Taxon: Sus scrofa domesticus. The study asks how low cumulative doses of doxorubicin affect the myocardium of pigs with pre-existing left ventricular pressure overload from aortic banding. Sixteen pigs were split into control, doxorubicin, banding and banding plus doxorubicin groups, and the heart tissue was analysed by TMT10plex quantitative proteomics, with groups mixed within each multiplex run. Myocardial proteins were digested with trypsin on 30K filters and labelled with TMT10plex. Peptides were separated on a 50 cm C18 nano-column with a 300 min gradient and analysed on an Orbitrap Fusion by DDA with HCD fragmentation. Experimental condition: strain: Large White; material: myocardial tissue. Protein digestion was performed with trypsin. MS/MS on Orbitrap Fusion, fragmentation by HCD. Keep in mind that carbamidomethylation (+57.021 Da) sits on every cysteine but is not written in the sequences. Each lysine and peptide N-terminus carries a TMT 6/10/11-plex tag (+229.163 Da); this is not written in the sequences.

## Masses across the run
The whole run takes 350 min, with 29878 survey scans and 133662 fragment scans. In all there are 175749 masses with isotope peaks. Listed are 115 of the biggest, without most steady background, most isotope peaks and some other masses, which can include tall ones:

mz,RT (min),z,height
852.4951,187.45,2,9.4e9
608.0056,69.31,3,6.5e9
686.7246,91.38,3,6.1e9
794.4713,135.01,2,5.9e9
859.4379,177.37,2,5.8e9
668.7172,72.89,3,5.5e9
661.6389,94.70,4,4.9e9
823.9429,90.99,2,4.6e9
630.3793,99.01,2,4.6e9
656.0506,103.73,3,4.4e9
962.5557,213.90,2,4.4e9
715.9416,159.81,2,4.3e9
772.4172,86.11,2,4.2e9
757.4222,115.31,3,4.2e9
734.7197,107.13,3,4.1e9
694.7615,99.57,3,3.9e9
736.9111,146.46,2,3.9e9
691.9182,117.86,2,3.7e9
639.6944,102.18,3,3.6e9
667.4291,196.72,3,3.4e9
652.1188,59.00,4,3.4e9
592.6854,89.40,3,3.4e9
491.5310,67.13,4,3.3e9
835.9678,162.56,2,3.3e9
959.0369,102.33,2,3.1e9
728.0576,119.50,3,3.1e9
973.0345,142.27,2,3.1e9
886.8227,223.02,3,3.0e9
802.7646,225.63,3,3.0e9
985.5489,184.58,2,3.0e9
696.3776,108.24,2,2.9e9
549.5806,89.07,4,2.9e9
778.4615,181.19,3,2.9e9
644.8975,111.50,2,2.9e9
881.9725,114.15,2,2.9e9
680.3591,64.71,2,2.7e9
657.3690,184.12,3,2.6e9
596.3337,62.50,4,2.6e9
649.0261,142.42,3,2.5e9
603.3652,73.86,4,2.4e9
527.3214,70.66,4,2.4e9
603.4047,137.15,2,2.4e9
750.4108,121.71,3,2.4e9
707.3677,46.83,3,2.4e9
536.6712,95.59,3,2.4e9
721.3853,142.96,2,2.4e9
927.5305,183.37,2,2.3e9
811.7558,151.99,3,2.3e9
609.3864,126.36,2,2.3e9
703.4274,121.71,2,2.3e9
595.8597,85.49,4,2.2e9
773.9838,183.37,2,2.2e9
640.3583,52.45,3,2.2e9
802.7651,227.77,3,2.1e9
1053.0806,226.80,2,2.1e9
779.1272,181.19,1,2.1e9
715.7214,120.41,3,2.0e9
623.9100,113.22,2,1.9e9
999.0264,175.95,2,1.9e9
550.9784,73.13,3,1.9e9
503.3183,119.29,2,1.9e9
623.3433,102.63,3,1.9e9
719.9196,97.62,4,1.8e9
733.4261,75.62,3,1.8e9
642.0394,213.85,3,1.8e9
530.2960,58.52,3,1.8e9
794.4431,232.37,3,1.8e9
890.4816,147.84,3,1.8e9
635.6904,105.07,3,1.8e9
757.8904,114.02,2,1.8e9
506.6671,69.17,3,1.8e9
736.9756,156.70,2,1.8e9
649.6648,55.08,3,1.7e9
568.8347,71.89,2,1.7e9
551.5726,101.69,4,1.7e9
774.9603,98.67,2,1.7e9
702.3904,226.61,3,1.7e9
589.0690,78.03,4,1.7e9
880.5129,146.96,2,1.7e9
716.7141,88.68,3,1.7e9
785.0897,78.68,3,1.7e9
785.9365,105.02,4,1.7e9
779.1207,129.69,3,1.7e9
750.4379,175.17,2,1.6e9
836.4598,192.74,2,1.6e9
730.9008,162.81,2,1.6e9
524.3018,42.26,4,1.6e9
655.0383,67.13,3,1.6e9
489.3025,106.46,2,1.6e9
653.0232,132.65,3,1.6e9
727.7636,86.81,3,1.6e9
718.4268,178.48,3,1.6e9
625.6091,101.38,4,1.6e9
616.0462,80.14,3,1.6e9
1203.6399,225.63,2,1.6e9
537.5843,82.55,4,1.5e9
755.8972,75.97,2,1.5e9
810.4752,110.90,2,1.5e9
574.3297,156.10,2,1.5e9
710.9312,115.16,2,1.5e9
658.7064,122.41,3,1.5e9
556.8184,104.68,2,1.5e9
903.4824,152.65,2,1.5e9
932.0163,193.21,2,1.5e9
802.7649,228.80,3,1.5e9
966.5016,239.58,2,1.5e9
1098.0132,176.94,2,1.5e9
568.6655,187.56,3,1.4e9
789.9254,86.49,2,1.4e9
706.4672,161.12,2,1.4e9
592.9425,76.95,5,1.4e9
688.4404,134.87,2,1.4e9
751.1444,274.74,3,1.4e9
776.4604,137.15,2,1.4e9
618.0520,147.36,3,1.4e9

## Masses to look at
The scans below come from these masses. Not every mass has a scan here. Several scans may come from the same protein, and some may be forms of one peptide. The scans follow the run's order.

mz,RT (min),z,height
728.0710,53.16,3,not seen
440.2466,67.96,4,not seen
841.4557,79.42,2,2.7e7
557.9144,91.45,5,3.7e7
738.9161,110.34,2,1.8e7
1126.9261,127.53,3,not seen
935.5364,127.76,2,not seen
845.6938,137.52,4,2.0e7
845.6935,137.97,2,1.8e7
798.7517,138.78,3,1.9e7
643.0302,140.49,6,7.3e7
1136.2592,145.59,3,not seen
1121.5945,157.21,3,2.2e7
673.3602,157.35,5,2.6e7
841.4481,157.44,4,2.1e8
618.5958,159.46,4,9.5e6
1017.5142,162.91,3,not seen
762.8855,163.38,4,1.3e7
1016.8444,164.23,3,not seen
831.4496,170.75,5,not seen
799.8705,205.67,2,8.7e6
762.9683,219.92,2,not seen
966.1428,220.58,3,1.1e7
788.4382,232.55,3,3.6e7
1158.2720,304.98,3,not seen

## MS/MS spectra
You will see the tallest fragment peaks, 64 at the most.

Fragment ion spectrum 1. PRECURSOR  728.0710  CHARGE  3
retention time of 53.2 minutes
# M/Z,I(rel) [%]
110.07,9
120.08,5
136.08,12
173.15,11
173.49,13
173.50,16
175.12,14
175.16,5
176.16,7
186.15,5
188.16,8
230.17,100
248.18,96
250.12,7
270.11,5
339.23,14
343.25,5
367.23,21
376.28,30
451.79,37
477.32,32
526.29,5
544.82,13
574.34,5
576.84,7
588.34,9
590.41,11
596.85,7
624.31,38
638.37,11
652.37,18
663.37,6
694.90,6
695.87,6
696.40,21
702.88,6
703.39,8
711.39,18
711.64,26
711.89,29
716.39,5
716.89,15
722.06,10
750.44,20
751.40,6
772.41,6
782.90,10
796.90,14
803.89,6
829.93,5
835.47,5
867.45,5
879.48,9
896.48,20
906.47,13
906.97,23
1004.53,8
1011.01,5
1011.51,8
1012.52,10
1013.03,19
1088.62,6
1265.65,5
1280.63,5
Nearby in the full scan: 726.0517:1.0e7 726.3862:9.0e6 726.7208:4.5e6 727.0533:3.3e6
Marked peaks: 230.17 (whole tag), 343.25 (b1), 376.28 (y1), 451.79 (b4^2), 477.32 (y2), 544.82 (b6^2), 588.34 (b7^2), 590.41 (y3), 652.37 (b8^2), 716.89 (b9^2), 722.06 (parent-H2O^3), 750.44 (y4), 796.90 (b10^2), 879.48 (y5), 1088.62 (b6), 1280.63 (y9)
Best match: LKSDGESQECITK
P(correct): 99%
Protein: LanC-like protein 2 (LANCL2, A0A4X1U886)

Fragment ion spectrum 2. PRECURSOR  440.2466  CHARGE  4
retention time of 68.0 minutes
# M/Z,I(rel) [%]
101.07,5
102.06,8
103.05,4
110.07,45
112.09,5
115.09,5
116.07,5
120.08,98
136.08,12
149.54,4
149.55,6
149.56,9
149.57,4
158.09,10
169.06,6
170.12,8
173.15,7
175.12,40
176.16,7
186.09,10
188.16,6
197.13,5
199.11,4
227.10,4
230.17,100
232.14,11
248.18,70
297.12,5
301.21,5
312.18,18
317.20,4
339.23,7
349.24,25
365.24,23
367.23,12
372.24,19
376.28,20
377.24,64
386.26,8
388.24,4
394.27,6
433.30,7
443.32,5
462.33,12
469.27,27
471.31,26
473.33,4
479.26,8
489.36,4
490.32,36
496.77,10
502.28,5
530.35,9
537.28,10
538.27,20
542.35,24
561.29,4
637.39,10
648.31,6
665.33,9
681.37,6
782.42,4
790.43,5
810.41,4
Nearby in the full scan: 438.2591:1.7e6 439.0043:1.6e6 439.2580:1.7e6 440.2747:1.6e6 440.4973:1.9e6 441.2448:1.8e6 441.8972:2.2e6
Marked peaks: 101.07 (immonium Q), 102.06 (immonium E), 110.07 (immonium H), 112.09 (immonium R-NH3), 120.08 (immonium F), 158.09 (y1-NH3), 175.12 (y1), 186.09 (int(GQ)), 199.11 (int(PE-CO)), 227.10 (int(PE)), 230.17 (whole tag), 312.18 (y2), 349.24 (a1), 377.24 (b1), 462.33 (a2), 490.32 (b2), 496.77 (y8^2), 538.27 (y4), 561.29 (y9^2), 637.39 (b3), 790.43 (y6-NH3)
Best match: FIFEGQIRPEHR
P(correct): 99%
Protein: Anion exchange protein (SLC4A1, A0A8D0QBD2)

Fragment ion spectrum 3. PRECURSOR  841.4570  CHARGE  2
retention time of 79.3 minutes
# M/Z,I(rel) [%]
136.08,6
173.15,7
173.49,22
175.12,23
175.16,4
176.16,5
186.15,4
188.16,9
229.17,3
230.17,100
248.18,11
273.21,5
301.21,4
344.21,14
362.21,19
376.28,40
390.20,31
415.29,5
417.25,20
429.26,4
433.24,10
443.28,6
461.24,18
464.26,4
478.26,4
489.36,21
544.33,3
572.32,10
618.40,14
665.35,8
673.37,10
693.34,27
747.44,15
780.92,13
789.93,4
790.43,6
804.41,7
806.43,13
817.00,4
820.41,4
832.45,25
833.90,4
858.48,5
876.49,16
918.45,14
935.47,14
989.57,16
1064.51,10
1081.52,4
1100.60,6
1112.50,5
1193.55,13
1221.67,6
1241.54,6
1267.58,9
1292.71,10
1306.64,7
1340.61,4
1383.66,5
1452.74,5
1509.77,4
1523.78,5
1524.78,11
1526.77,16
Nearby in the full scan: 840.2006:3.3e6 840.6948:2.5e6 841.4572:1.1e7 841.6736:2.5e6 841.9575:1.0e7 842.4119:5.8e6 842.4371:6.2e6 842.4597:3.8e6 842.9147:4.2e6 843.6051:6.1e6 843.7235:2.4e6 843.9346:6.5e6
Marked peaks: 230.17 (whole tag), 273.21 (a1), 301.21 (b1), 376.28 (y1), 489.36 (y2), 618.40 (y3), 747.44 (y4), 806.43 (b5), 832.45 (parent-H2O^2), 858.48 (y5-H2O), 876.49 (y5), 918.45 (b6-NH3), 935.47 (b6), 1064.51 (b7), 1193.55 (b8), 1306.64 (b9)
Best match: ADRFSEEEIK
P(correct): 99%
Protein: a variant or close relative of MYL2 (MYL2, Q8MHY0)

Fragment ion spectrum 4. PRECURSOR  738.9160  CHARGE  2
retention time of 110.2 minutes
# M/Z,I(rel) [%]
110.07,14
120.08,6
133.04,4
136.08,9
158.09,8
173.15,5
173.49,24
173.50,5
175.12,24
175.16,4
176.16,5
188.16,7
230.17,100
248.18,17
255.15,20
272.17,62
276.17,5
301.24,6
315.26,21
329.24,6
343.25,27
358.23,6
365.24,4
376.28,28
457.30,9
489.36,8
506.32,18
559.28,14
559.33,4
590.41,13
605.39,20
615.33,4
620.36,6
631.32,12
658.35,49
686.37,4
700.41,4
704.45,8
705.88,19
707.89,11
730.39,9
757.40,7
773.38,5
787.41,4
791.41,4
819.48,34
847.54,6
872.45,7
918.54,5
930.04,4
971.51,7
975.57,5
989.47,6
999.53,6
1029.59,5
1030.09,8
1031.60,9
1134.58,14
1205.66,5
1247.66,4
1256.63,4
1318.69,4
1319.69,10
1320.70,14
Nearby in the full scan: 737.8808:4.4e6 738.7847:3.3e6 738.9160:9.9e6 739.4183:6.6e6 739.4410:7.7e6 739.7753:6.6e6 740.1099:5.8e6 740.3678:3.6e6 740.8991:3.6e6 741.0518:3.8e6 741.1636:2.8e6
Marked peaks: 136.08 (immonium Y), 158.09 (y1-NH3), 175.12 (y1), 230.17 (whole tag), 255.15 (y2-NH3), 272.17 (y2), 315.26 (a1), 343.25 (b1), 506.32 (b2), 559.28 (y5), 605.39 (b3), 658.35 (y6), 704.45 (b4), 773.38 (y7), 819.48 (b5), 872.45 (y8), 918.54 (b6), 971.51 (y9), 975.57 (b7), 1134.58 (y10), 1205.66 (b9)
Best match: IYVVDVGTEPR
P(correct): 99%
Protein: Methanethiol oxidase (SELENBP1, A0A8D1G709)

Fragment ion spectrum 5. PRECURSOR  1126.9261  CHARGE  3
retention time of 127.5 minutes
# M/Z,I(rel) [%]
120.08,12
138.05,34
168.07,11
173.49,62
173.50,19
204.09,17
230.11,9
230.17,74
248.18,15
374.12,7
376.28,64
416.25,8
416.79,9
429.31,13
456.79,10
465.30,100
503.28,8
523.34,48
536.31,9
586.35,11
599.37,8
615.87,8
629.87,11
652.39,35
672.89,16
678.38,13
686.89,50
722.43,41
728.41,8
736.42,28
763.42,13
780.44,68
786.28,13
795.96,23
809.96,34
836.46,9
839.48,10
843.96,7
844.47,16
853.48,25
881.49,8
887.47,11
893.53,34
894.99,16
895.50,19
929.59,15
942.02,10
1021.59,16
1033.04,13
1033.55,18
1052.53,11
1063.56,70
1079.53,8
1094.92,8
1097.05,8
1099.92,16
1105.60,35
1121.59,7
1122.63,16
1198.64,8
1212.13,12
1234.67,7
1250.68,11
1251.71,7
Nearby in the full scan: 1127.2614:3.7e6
Marked peaks: 120.08 (immonium F), 230.11 (int(QT)), 230.17 (whole tag), 376.28 (y1), 456.79 (b4-NH3^2), 465.30 (b4^2), 523.34 (y2), 586.35 (b7^2), 629.87 (b8^2), 652.39 (y3), 678.38 (b9-NH3^2), 686.89 (b9^2), 736.42 (b10^2), 763.42 (y4-NH3), 780.44 (y4), 809.96 (b11^2), 844.47 (b12-H2O^2), 853.48 (b12^2), 893.53 (y5), 929.59 (b4), 1021.59 (y6), 1052.53 (y15-NH3^2), 1105.60 (parent-CH4SO^3), 1122.63 (y7)
Best match: KRADGANSNVFSM(ox)FEQTQIQEFK
P(correct): 99%
Protein: MYL2 (MYL2, Q8MHY0)

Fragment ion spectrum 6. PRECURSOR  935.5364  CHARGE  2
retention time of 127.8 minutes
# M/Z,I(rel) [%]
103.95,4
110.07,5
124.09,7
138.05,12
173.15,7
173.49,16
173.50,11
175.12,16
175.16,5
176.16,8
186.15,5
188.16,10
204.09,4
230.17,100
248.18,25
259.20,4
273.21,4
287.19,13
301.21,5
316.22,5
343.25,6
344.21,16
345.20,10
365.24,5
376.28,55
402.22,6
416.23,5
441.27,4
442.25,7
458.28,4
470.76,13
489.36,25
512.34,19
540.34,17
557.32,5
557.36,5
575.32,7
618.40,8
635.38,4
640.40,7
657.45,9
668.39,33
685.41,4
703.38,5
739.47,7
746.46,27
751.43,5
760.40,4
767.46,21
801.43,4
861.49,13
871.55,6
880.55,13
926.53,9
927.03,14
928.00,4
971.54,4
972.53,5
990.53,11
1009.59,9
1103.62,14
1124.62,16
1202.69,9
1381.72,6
Marked peaks: 230.17 (whole tag), 259.20 (a1), 287.19 (b1), 316.22 (a2), 344.21 (b2), 376.28 (y1), 441.27 (b3), 489.36 (y2), 512.34 (a4), 540.34 (b4), 618.40 (y3), 640.40 (a5), 668.39 (b5), 739.47 (a6), 746.46 (y4), 767.46 (b6), 861.49 (y5), 880.55 (b7), 926.53 (parent-H2O^2), 927.03 (parent-NH3^2), 972.53 (y6-H2O), 990.53 (y6), 1009.59 (b8), 1103.62 (y7), 1124.62 (b9), 1202.69 (y8), 1381.72 (b11)
Best match: GGPVQVLEDQELK
P(correct): 99%
Protein: Methanethiol oxidase (SELENBP1, A0A8D1G709)

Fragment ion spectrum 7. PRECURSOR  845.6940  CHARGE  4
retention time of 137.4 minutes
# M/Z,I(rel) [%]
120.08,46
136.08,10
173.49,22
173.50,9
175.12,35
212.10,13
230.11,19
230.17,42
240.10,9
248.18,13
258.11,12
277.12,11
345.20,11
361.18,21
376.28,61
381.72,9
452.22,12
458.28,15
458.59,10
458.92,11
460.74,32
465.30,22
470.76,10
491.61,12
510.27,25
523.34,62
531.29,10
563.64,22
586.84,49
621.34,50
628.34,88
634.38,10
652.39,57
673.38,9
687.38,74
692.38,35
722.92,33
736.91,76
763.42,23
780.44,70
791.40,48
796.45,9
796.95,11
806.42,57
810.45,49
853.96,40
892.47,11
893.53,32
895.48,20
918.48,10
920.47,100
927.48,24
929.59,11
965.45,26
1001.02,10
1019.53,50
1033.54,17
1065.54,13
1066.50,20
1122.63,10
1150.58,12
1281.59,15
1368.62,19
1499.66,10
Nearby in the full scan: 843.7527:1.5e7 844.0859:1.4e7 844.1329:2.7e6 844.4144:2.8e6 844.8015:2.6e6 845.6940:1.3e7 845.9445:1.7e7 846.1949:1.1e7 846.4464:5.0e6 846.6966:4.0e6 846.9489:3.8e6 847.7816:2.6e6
Compared with scan 5, this peptide measures about 0.99 Da heavier. Shared peaks include scan 5's b4, b4^2, y1, y2, y3, y4, y5 and y7. Moved by the same mass, divided by the ion's charge: that scan's b7^2 to 586.84, b9^2 to 687.38, b10^2 to 736.91, b11^2 to 810.45, b12^2 to 853.96.
Marked peaks: 120.08 (immonium F), 212.10 (int(QT-H2O)), 230.11 (int(QT)), 230.17 (whole tag), 240.10 (int(EQ-H2O)), 258.11 (int(EQ)), 277.12 (int(FE)), 376.28 (y1), 381.72 (y4-H2O^2), 458.59 (b9^3), 458.92 (b9^3 iso1), 465.30 (b4^2), 491.61 (b10^3), 523.34 (y2), 586.84 (b7^2), 634.38 (y3-H2O), 652.39 (y3), 687.38 (b9^2), 736.91 (b10^2), 763.42 (y4-NH3), 780.44 (y4), 810.45 (b11^2), 853.96 (b12^2), 893.53 (y5), 918.48 (b13-H2O^2), 927.48 (b13^2), 929.59 (b4), 1001.02 (b14^2), 1065.54 (b15^2), 1122.63 (y7)
Best match: KRADGAN(deam)SNVFSM(ox)FEQTQIQEFK
P(correct): 95%
Protein: MYL2 (MYL2, Q8MHY0)

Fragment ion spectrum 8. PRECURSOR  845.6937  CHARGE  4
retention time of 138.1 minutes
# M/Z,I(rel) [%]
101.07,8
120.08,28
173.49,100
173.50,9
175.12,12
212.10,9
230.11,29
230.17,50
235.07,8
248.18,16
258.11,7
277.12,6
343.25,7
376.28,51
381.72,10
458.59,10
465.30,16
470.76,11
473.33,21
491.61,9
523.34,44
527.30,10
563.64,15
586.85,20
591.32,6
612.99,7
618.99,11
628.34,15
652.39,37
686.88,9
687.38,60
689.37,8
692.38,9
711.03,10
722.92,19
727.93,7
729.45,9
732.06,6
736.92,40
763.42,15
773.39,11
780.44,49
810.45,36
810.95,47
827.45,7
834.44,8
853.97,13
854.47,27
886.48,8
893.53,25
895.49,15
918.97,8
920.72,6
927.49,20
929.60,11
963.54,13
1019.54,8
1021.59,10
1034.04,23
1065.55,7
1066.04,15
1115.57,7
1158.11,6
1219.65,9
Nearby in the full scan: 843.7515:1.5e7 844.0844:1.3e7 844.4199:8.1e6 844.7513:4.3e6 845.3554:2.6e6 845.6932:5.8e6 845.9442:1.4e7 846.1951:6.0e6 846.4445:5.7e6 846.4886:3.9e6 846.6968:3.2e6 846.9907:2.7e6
Same precursor as scan 7. The peaks in common include that scan's b12^2, b13^2, b15^2, y1, y2, y3, y4 and y5.
Marked peaks: 101.07 (immonium Q), 120.08 (immonium F), 212.10 (int(QT-H2O)), 230.11 (int(QT)), 230.17 (whole tag), 235.07 (int(SM(ox))), 258.11 (int(EQ)), 277.12 (int(FE)), 376.28 (y1), 381.72 (y4-H2O^2), 458.59 (b9^3), 465.30 (b4^2), 491.61 (b10^3), 523.34 (y2), 586.85 (b7^2), 652.39 (y3), 687.38 (b9^2), 736.92 (b10^2), 763.42 (y4-NH3), 780.44 (y4), 810.45 (b11^2), 810.95 (b11^2 iso1), 853.97 (b12^2), 893.53 (y5), 918.97 (b13-NH3^2), 927.49 (b13^2), 929.60 (b4), 1021.59 (y6), 1065.55 (b15^2)
Best match: KRADGAN(deam)SNVFSM(ox)FEQTQIQEFK
P(correct): 95%
Protein: MYL2 (MYL2, Q8MHY0)

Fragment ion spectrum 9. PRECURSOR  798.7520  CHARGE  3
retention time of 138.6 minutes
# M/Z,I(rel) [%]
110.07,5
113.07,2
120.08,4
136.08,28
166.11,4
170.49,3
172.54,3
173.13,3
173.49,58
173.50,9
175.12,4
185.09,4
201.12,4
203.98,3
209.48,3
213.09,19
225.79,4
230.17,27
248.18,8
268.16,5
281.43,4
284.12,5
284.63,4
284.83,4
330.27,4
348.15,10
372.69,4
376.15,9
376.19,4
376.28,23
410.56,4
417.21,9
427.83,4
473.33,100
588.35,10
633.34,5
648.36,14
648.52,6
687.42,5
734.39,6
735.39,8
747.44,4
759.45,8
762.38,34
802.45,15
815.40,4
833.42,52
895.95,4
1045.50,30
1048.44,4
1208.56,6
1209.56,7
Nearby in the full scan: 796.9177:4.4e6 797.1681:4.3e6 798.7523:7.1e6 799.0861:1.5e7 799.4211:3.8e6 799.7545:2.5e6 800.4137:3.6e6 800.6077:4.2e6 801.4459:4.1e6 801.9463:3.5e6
Marked peaks: 136.08 (immonium Y), 173.13 (int(TV-CO)), 185.09 (int(PD-CO)), 201.12 (int(TV)), 213.09 (int(PD)), 230.17 (whole tag), 284.12 (int(APD)), 376.15 (int(PDY)), 376.28 (y1), 473.33 (y2), 588.35 (y3), 633.34 (b4), 687.42 (y4), 734.39 (a5), 762.38 (b5), 802.45 (y5), 815.40 (b6-H2O), 833.42 (b6), 1045.50 (b8), 1208.56 (b9), 1209.56 (b9 iso1)
Best match: NTSTEAPDYLATVDVDPK
P(correct): 99%
Protein: Methanethiol oxidase (SELENBP1, A0A8D1G709)

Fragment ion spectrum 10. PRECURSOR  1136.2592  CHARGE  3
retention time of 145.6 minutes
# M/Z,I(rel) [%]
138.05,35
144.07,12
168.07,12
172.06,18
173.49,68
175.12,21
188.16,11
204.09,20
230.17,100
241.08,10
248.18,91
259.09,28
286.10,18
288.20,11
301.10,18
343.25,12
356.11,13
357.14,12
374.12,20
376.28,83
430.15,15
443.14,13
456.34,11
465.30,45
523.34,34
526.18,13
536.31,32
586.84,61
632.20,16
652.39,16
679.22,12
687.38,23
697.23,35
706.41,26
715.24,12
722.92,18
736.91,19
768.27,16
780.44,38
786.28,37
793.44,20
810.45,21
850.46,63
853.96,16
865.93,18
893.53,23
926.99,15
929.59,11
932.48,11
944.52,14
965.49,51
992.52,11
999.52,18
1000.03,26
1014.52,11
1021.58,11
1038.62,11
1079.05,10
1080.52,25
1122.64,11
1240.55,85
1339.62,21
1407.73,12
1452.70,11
Marked peaks: 230.17 (whole tag), 376.28 (y1), 465.30 (b4^2), 523.34 (y2), 652.39 (y3), 780.44 (y4), 893.53 (y5), 929.59 (b4), 1014.52 (b14^2), 1021.58 (y6), 1079.05 (b15^2), 1122.64 (y7)
Best match: KRADGANS(fo)NVFSM(ox)FEQTQIQEFK
P(correct): 15%
Alternative assignments: KRADGANSNVFS(fo)M(ox)FEQTQIQEFK, probability 15%; something unlisted, probability 70%
Protein: MYL2 (MYL2, Q8MHY0), if the peptide is right

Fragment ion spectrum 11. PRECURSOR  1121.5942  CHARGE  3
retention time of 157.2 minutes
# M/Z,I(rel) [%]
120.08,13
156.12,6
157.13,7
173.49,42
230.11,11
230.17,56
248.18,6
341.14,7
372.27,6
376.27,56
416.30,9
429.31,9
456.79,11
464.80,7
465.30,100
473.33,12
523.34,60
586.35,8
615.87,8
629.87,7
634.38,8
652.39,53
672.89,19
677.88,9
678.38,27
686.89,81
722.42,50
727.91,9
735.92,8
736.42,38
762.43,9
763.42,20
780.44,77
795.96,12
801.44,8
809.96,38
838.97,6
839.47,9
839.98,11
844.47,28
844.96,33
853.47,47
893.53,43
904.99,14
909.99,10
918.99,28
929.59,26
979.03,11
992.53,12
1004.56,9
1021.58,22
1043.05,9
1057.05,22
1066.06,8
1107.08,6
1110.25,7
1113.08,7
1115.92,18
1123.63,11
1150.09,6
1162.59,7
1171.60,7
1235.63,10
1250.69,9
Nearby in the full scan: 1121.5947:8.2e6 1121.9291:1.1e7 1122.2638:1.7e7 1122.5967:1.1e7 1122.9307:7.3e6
Against scan 5, the neutral mass is about 16.00 Da lighter. Shared peaks include scan 5's b11^2, b12^2, y1, y2, y3, y4, y5 and y6.
Marked peaks: 120.08 (immonium F), 230.11 (int(QT)), 230.17 (whole tag), 372.27 (b2^2), 376.27 (y1), 456.79 (b4-NH3^2), 465.30 (b4^2), 523.34 (y2), 586.35 (b7^2), 629.87 (b8^2), 634.38 (y3-H2O), 652.39 (y3), 677.88 (b9-H2O^2), 678.38 (b9-NH3^2), 686.89 (b9^2), 727.91 (b10-NH3^2), 736.42 (b10^2), 762.43 (y4-H2O), 763.42 (y4-NH3), 780.44 (y4), 801.44 (b11-NH3^2), 809.96 (b11^2), 844.47 (b12-H2O^2), 844.96 (b12-NH3^2), 853.47 (b12^2), 893.53 (y5), 909.99 (b13-H2O^2), 918.99 (b13^2), 929.59 (b4), 992.53 (b14^2), 1004.56 (y6-NH3), 1021.58 (y6), 1057.05 (b15^2), 1115.92 (parent-NH3^3), 1162.59 (b17-H2O^2), 1171.60 (b17^2), 1235.63 (b18^2), 1250.69 (y8)
Best match: KRADGANSNVFSMFEQTQIQEFK
P(correct): 99%
Protein: MYL2 (MYL2, Q8MHY0)

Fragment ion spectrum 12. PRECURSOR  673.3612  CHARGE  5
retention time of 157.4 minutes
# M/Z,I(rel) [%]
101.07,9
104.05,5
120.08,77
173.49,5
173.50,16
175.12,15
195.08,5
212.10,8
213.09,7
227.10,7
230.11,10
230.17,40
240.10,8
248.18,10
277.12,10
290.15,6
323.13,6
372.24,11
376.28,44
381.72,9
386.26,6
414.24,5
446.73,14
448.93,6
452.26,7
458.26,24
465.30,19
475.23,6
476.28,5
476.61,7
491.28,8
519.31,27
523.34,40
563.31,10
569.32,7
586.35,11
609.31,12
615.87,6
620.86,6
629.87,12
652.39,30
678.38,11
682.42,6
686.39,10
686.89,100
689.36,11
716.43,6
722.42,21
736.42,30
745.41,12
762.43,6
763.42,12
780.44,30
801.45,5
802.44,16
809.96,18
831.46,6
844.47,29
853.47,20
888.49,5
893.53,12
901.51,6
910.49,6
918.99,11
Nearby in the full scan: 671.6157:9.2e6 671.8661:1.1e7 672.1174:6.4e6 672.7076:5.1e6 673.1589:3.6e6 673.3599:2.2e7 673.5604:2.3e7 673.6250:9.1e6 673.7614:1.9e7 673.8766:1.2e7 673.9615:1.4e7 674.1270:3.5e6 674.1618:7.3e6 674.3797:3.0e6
Same neutral mass as scan 11, in a different charge state and at about the same time. Shared peaks include that scan's b11^2, b12^2, b13^2, y1, y2, y3, y4 and y5.
Marked peaks: 101.07 (immonium Q), 104.05 (immonium M), 120.08 (immonium F), 212.10 (int(QT-H2O)), 230.11 (int(QT)), 230.17 (whole tag), 277.12 (int(FE)), 376.28 (y1), 381.72 (y4-H2O^2), 458.26 (b9^3), 465.30 (b4^2), 491.28 (b10^3), 523.34 (y2), 569.32 (b12^3), 586.35 (b7^2), 620.86 (b8-H2O^2), 629.87 (b8^2), 652.39 (y3), 678.38 (b9-NH3^2), 686.89 (b9^2), 736.42 (b10^2), 762.43 (y4-H2O), 763.42 (y4-NH3), 780.44 (y4), 801.45 (b11-NH3^2), 809.96 (b11^2), 844.47 (b12-H2O^2), 853.47 (b12^2), 893.53 (y5), 910.49 (b13-NH3^2), 918.99 (b13^2)
Best match: KRADGANSNVFSMFEQTQIQEFK
P(correct): 99%
Protein: MYL2 (MYL2, Q8MHY0)

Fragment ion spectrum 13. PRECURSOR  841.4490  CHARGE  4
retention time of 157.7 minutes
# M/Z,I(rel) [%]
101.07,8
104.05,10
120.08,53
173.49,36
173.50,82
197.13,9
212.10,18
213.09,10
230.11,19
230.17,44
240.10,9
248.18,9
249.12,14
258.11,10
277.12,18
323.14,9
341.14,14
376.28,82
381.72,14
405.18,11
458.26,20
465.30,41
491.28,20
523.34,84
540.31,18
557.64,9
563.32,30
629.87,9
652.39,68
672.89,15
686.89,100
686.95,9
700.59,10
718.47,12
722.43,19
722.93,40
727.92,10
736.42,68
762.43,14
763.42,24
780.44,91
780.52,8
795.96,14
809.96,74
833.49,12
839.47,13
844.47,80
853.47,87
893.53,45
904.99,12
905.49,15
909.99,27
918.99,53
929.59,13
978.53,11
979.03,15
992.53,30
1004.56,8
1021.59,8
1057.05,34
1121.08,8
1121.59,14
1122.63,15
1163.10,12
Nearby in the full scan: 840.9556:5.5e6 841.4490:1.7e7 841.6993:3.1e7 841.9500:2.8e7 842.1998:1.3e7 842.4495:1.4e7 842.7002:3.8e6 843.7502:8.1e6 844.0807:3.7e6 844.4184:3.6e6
Same neutral mass as scan 12, at another charge and at about the same time. The peaks in common include that scan's b11^2, b12^2, b13^2, y1, y2, y3, y4 and y5.
Marked peaks: 101.07 (immonium Q), 104.05 (immonium M), 120.08 (immonium F), 212.10 (int(QT-H2O)), 230.11 (int(QT)), 230.17 (whole tag), 240.10 (int(EQ-H2O)), 249.12 (int(FE-CO)), 258.11 (int(EQ)), 277.12 (int(FE)), 376.28 (y1), 381.72 (y4-H2O^2), 405.18 (int(FEQ)), 458.26 (b9^3), 465.30 (b4^2), 491.28 (b10^3), 523.34 (y2), 540.31 (b11^3), 629.87 (b8^2), 652.39 (y3), 686.89 (b9^2), 736.42 (b10^2), 762.43 (y4-H2O), 763.42 (y4-NH3), 780.44 (y4), 809.96 (b11^2), 844.47 (b12-H2O^2), 853.47 (b12^2), 893.53 (y5), 909.99 (b13-H2O^2), 918.99 (b13^2), 929.59 (b4), 992.53 (b14^2), 1004.56 (y6-NH3), 1021.59 (y6), 1057.05 (b15^2), 1121.08 (b16^2), 1121.59 (b16^2 iso1), 1122.63 (y7)
Best match: KRADGANSNVFSMFEQTQIQEFK
P(correct): 99%
Protein: MYL2 (MYL2, Q8MHY0)

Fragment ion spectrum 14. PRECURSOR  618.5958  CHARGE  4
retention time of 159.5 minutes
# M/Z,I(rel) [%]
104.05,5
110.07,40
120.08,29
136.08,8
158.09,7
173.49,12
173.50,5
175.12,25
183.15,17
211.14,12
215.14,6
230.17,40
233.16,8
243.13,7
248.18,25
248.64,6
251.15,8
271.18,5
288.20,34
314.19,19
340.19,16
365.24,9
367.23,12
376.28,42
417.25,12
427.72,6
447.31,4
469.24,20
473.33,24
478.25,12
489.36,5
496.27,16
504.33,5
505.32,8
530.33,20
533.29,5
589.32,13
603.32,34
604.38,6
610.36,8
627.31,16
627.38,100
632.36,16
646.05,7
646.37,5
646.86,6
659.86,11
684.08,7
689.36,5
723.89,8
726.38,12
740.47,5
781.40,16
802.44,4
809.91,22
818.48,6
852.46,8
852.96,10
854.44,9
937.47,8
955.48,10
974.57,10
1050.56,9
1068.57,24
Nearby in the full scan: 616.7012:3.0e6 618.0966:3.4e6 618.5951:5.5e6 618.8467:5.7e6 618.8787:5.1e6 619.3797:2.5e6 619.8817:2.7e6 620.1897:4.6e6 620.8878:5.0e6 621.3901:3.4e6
Marked peaks: 104.05 (immonium M), 110.07 (immonium H), 158.09 (y1-NH3), 175.12 (y1), 183.15 (int(IP-CO)), 211.14 (int(IP)), 215.14 (int(TL)), 230.17 (whole tag), 243.13 (int(LE)), 248.64 (b2^2), 251.15 (int(LH)), 271.18 (y2-NH3), 288.20 (y2), 314.19 (y5^2), 340.19 (int(PLE)), 367.23 (b1), 417.25 (y3), 427.72 (b5^2), 469.24 (b6-H2O^2), 478.25 (b6^2), 496.27 (b2), 530.33 (y4), 603.32 (b8^2), 610.36 (y5-NH3), 627.31 (b3), 627.38 (y5), 659.86 (b9^2), 723.89 (b10^2), 726.38 (b4), 740.47 (y6), 781.40 (b11^2), 809.91 (b12^2), 854.44 (b5), 937.47 (b6-H2O), 955.48 (b6), 1050.56 (b7-H2O), 1068.57 (b7)
Best match: HEMVQTLHLQDGLIPLEIR
P(correct): 99%
Protein: Methanethiol oxidase (SELENBP1, A0A8D1G709)

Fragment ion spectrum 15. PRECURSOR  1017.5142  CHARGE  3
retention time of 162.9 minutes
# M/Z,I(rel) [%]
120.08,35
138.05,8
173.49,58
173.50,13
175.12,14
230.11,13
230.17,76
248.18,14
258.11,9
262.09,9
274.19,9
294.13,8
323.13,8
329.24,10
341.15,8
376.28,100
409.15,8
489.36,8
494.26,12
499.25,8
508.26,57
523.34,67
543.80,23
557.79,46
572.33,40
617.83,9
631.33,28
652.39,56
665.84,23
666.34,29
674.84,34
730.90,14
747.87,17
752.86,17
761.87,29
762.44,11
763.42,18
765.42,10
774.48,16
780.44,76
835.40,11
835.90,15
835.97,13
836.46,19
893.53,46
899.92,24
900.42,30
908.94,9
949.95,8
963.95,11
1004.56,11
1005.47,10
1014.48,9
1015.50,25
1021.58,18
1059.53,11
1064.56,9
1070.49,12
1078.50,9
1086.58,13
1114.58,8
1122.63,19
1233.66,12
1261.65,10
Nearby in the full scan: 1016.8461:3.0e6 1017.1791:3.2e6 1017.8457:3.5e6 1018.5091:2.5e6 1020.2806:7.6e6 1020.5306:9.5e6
Marked peaks: 120.08 (immonium F), 230.17 (whole tag), 258.11 (int(AEG)), 376.28 (y1), 499.25 (int(QIQE)), 523.34 (y2), 617.83 (y8-NH3^2), 652.39 (y3), 674.84 (y9-H2O^2), 762.44 (y4-H2O), 763.42 (y4-NH3), 780.44 (y4), 893.53 (y5), 900.42 (b15^2), 1004.56 (y6-NH3), 1021.58 (y6), 1070.49 (b18-H2O^2), 1122.63 (y7), 1233.66 (y8-H2O)
Best match: RAAAEGSSNVFSMFDQ(deam)TQIQEFK
P(correct): 40%
Alternative assignments: RAAAEGSSNVFSMFDQTQIQEFK isolated at M+1, probability 30%; RAAAEGSSN(deam)VFSMFDQTQIQEFK, probability 20%
Protein: a variant or close relative of MYL2 (MYL2, Q8MHY0)

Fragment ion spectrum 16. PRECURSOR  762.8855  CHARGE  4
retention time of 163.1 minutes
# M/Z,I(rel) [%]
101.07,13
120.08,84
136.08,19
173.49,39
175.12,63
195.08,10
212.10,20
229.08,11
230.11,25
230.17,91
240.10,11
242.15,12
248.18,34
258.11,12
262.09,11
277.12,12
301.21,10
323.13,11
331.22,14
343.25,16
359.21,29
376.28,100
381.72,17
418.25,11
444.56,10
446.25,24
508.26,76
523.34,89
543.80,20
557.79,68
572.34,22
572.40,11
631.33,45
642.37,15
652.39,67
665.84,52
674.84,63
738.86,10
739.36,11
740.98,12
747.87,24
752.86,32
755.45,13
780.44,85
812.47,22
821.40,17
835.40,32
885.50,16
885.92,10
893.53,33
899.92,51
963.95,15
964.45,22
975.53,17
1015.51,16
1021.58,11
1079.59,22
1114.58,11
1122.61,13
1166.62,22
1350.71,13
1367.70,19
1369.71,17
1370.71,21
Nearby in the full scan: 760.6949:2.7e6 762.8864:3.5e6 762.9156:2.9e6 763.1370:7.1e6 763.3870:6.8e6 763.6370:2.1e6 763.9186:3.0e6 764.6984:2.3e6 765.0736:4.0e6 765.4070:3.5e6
Marked peaks: 101.07 (immonium Q), 120.08 (immonium F), 230.17 (whole tag), 240.10 (int(AEG-H2O)), 258.11 (int(AEG)), 376.28 (y1), 381.72 (y4-H2O^2), 523.34 (y2), 652.39 (y3), 780.44 (y4), 821.40 (y11-H2O^2), 893.53 (y5), 899.92 (b15^2), 963.95 (b16^2), 964.45 (b16^2 iso1), 1021.58 (y6)
Best match: RAAAEGSSN(-nh3)VFSM(ox)FDQTQIQEFK
P(correct): 30%
Alternative assignments: something unlisted, probability 70%
Protein: a variant or close relative of MYL2 (MYL2, Q8MHY0), if the peptide is right

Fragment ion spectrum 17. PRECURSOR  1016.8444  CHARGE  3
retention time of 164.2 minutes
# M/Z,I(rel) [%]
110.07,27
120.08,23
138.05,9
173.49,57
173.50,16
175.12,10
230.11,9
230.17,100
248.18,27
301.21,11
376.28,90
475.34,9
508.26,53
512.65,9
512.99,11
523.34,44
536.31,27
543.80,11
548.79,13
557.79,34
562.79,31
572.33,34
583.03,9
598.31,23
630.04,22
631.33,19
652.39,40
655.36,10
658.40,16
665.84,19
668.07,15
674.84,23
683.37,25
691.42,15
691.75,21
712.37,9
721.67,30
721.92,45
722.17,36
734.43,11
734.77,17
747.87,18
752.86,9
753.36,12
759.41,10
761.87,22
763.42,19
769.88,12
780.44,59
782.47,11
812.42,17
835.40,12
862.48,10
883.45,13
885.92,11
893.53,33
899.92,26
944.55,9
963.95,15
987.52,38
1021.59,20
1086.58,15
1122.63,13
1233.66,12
Marked peaks: 120.08 (immonium F), 230.17 (whole tag), 376.28 (y1), 523.34 (y2), 652.39 (y3), 674.84 (y9-NH3^2), 763.42 (y4-NH3), 780.44 (y4), 893.53 (y5), 899.92 (b15^2), 963.95 (b16^2), 1021.59 (y6), 1122.63 (y7), 1233.66 (y8-NH3)
Best match: RAAAEGSSN(-nh3)VFSM(ox)FDQTQIQEFK
P(correct): 30%
Alternative assignments: something unlisted, probability 70%
Protein: a variant or close relative of MYL2 (MYL2, Q8MHY0), if the peptide is right

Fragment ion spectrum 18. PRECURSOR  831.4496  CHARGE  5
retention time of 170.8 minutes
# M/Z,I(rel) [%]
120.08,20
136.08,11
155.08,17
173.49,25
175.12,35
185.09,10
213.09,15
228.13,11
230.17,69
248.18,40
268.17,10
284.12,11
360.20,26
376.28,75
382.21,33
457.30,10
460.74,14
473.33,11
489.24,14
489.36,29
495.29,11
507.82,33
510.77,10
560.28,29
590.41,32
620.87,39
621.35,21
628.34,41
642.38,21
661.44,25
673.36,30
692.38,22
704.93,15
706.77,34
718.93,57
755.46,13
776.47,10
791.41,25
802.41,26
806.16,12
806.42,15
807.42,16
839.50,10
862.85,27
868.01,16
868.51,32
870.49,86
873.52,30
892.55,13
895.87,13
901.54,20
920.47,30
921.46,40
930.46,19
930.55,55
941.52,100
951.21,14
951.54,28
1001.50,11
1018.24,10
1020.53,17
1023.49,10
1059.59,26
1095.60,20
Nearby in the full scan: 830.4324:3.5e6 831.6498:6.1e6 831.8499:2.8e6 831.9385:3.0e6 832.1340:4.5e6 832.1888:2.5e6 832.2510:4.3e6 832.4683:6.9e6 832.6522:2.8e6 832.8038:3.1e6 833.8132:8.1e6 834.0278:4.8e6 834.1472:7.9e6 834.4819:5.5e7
Marked peaks: no ion series assigned
Best match: unassigned
Some peaks fit a peptide that may have been co-isolated: VQANLDAPGINLEGPDATIK/3 at m/z 832.13, with 376.28 (y1), 457.30 (b2), 489.36 (y2), 590.41 (y3), 642.38 (b4), 661.44 (y4), 755.46 (b5), 776.47 (y5), 870.49 (b6), 873.52 (y6), 930.55 (y7), 941.52 (b7), 1059.59 (y8), 1095.60 (b9)

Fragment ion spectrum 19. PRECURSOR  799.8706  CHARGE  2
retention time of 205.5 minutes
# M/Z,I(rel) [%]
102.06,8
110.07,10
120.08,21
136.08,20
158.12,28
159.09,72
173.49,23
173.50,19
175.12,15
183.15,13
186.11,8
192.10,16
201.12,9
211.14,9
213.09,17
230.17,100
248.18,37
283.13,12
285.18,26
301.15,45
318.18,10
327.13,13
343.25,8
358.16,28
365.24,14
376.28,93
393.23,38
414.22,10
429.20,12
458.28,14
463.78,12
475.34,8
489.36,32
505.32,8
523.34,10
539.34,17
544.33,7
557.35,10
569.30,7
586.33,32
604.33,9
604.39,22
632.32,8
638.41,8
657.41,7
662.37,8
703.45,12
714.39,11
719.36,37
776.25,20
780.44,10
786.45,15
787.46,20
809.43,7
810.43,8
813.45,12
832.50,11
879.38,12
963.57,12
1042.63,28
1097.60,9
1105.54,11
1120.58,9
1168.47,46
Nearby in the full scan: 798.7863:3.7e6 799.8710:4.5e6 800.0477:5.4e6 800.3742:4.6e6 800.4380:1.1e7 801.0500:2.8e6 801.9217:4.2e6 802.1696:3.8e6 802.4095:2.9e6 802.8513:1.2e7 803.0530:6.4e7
Marked peaks: 136.08 (immonium Y), 159.09 (immonium W), 230.17 (whole tag), 318.18 (y2), 327.13 (int(PGGD)), 365.24 (a1), 393.23 (b1), 604.33 (b4), 719.36 (b5), 879.38 (b6), 1168.47 (b9)
Best match: YPGGDCSSDIWL
P(correct): 99%
Protein: Methanethiol oxidase (SELENBP1, A0A8D1G709)

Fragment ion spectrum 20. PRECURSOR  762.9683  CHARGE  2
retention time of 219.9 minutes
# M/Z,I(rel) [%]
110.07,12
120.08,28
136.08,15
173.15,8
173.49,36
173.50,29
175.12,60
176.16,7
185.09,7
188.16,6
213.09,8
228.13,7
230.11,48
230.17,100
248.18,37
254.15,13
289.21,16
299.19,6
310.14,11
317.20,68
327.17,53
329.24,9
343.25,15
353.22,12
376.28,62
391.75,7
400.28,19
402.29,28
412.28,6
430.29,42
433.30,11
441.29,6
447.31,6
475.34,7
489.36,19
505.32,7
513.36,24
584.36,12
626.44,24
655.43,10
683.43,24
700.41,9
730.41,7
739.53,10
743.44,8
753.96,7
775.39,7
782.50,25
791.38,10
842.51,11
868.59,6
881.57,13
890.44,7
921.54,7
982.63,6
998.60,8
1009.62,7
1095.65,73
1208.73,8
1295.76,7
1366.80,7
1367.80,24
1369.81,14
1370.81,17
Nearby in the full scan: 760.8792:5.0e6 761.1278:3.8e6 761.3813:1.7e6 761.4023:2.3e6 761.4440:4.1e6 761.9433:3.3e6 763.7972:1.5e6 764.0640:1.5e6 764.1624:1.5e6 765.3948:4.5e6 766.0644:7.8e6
Marked peaks: 175.12 (y1), 230.17 (whole tag), 254.15 (int(PGV)), 289.21 (a1), 317.20 (b1), 353.22 (int(PGVV)), 402.29 (a2), 412.28 (b2-H2O), 430.29 (b2), 584.36 (b4), 655.43 (a5), 683.43 (b5), 743.44 (y6), 753.96 (parent-H2O^2), 782.50 (b6), 842.51 (y7), 881.57 (b7), 998.60 (y9), 1009.62 (b8), 1095.65 (y10), 1208.73 (y11)
Best match: SLPGVVVQLLDR
P(correct): 99%
Protein: Anion exchange protein (SLC4A1, A0A8D0QBD2)
Likely also present: VALILQNVDPPN/2 at m/z 761.45, with 230.11 (y2), 327.17 (y3), 400.28 (b2), 513.36 (b3), 626.44 (b4), 739.53 (b5)

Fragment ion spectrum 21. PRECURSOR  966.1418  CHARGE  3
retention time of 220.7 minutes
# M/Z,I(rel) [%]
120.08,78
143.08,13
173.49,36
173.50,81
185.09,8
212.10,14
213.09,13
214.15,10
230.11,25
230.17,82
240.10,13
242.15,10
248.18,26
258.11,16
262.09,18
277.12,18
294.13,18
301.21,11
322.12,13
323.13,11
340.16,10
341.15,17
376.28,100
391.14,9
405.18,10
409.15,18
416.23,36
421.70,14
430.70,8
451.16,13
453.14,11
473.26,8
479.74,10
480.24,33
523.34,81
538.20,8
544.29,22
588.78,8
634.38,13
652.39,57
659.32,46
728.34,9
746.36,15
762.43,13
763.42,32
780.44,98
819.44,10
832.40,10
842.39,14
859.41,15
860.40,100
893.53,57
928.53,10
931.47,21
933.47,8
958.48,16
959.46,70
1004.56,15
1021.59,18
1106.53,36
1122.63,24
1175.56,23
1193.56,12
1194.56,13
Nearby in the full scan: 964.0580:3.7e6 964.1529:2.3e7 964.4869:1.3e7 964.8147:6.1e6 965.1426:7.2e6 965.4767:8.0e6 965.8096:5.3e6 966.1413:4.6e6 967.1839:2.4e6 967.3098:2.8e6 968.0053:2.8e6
Marked peaks: 120.08 (immonium F), 212.10 (int(AAS-H2O)), 230.11 (int(AAS)), 230.17 (whole tag), 240.10 (int(EGA-H2O)), 258.11 (int(EGA)), 301.21 (b1), 376.28 (y1), 405.18 (int(QEF)), 523.34 (y2), 538.20 (int(M(ox)FDQ)), 634.38 (y3-H2O), 652.39 (y3), 762.43 (y4-H2O), 763.42 (y4-NH3), 780.44 (y4), 893.53 (y5), 1004.56 (y6-NH3), 1021.59 (y6)
Best match: AEGAASSN(deam)VFSM(ox)FDQSQIQEFK
P(correct): 55%
Alternative assignments: AEGAASSNVFSM(ox)FDQSQIQEFK isolated at M+1, probability 30%; AEGAASSNVFSM(ox)FDQ(deam)SQIQEFK, probability 5%
Protein: a variant or close relative of MYL2 (MYL2, Q8MHY0)

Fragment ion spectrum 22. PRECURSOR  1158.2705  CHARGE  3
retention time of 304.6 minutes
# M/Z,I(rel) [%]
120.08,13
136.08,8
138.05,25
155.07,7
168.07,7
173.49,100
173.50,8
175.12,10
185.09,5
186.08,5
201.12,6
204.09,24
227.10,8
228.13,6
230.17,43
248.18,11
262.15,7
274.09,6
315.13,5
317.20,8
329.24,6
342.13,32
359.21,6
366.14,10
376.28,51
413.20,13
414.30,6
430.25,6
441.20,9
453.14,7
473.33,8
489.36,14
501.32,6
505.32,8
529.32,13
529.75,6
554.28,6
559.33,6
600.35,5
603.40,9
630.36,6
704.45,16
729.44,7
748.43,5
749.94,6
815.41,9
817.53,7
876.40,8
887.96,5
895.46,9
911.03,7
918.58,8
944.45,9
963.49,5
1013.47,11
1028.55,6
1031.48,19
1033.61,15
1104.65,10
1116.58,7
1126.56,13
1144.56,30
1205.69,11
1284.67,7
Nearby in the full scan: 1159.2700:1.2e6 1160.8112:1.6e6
Marked peaks: 228.13 (int(AVG)), 230.17 (whole tag), 342.13 (int(PED)), 359.21 (b1), 376.28 (y1), 430.25 (b2), 441.20 (int(PEDV)), 489.36 (y2), 501.32 (a3), 529.32 (b3), 554.28 (int(PEDVL)), 603.40 (y3), 704.45 (y4), 815.41 (b6), 817.53 (y5), 918.58 (y6), 944.45 (b7), 1013.47 (b8-H2O), 1031.48 (b8), 1033.61 (y7), 1104.65 (y8), 1126.56 (b9-H2O), 1144.56 (b9), 1205.69 (y9)
Best match: EAVGNDESLPEDVLNLDDLTADTLTNLK
P(correct): 99%
Protein: Serine--tRNA ligase, cytoplasmic (SARS1, A0A287BJI6)

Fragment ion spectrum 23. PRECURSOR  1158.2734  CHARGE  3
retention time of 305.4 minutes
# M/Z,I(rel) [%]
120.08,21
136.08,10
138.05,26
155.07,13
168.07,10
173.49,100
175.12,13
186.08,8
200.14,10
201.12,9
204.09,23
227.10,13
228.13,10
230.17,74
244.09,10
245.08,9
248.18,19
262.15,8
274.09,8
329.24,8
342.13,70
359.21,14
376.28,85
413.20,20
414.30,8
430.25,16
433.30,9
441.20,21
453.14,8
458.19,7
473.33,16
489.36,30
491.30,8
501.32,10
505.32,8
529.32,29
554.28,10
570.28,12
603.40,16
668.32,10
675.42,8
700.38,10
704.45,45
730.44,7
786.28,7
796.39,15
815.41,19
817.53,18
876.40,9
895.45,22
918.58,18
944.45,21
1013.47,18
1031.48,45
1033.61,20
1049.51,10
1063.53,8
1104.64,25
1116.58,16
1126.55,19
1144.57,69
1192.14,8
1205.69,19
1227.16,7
Same precursor as scan 22. Shared peaks include scan 22's y2, y3, y4, y5, y6, y7, y8 and y9.
Marked peaks: 200.14 (int(LN-CO)), 201.12 (int(SL)), 227.10 (int(PE)), 228.13 (int(LN)), 230.17 (whole tag), 245.08 (int(DE)), 342.13 (int(PED)), 359.21 (b1), 376.28 (y1), 430.25 (b2), 441.20 (int(PEDV)), 458.19 (int(NLDD)), 489.36 (y2), 501.32 (a3), 529.32 (b3), 554.28 (int(PEDVL)), 603.40 (y3), 668.32 (int(PEDVLN)), 700.38 (b5), 704.45 (y4), 815.41 (b6), 817.53 (y5), 918.58 (y6), 944.45 (b7), 1013.47 (b8-H2O), 1031.48 (b8), 1033.61 (y7), 1104.64 (y8), 1116.58 (a9), 1126.55 (b9-H2O), 1144.57 (b9), 1205.69 (y9)
Best match: EAVGNDESLPEDVLNLDDLTADTLTNLK
P(correct): 99%
Protein: Serine--tRNA ligase, cytoplasmic (SARS1, A0A287BJI6)

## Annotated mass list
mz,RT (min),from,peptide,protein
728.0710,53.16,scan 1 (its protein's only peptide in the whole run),LKSDGESQECITK,LANCL2 (rests on one peptide)
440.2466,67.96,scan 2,FIFEGQIRPEHR,SLC4A1
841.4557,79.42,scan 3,ADRFSEEEIK,a variant or close relative of MYL2
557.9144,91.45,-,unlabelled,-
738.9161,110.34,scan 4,IYVVDVGTEPR,SELENBP1
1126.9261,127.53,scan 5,KRADGANSNVFSM(ox)FEQTQIQEFK,MYL2
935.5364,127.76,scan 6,GGPVQVLEDQELK,SELENBP1
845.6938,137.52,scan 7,KRADGAN(deam)SNVFSM(ox)FEQTQIQEFK,MYL2
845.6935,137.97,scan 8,KRADGAN(deam)SNVFSM(ox)FEQTQIQEFK,MYL2
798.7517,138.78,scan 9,NTSTEAPDYLATVDVDPK,SELENBP1
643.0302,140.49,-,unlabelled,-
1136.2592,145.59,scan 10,KRADGANS(fo)NVFSM(ox)FEQTQIQEFK (only a guess),"MYL2, if the peptide is right"
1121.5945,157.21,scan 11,KRADGANSNVFSMFEQTQIQEFK,MYL2
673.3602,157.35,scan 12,KRADGANSNVFSMFEQTQIQEFK,MYL2
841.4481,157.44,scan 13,KRADGANSNVFSMFEQTQIQEFK,MYL2
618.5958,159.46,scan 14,HEMVQTLHLQDGLIPLEIR,SELENBP1
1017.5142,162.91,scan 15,RAAAEGSSNVFSMFDQ(deam)TQIQEFK (uncertain),a variant or close relative of MYL2
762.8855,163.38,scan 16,RAAAEGSSN(-nh3)VFSM(ox)FDQTQIQEFK (only a guess),"a variant or close relative of MYL2, if the peptide is right"
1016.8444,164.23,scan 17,RAAAEGSSN(-nh3)VFSM(ox)FDQTQIQEFK (only a guess),"a variant or close relative of MYL2, if the peptide is right"
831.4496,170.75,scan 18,unlabelled,-
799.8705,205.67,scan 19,YPGGDCSSDIWL,SELENBP1
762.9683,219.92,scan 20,SLPGVVVQLLDR,SLC4A1
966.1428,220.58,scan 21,AEGAASSN(deam)VFSM(ox)FDQSQIQEFK (uncertain),a variant or close relative of MYL2
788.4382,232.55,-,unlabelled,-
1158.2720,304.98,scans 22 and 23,EAVGNDESLPEDVLNLDDLTADTLTNLK,SARS1

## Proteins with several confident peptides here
- Scans 2 and 20: 2 peptides of Anion exchange protein (SLC4A1, A0A8D0QBD2). These scans cover residues 139-162 of its 930 residues.
- Scans 3, 5, 7, 8, 11, 12, 13, 15 and 21: 4 peptides of MYL2 (MYL2, Q8MHY0) or of its close relatives. Scans 10, 16 and 17 may belong here too.
- Scans 4, 6, 9, 14 and 19: 5 peptides of Methanethiol oxidase (SELENBP1, A0A8D1G709). These scans cover residues 44-61, 113-123, 245-263, 399-411 and 502-513 of its 513 residues.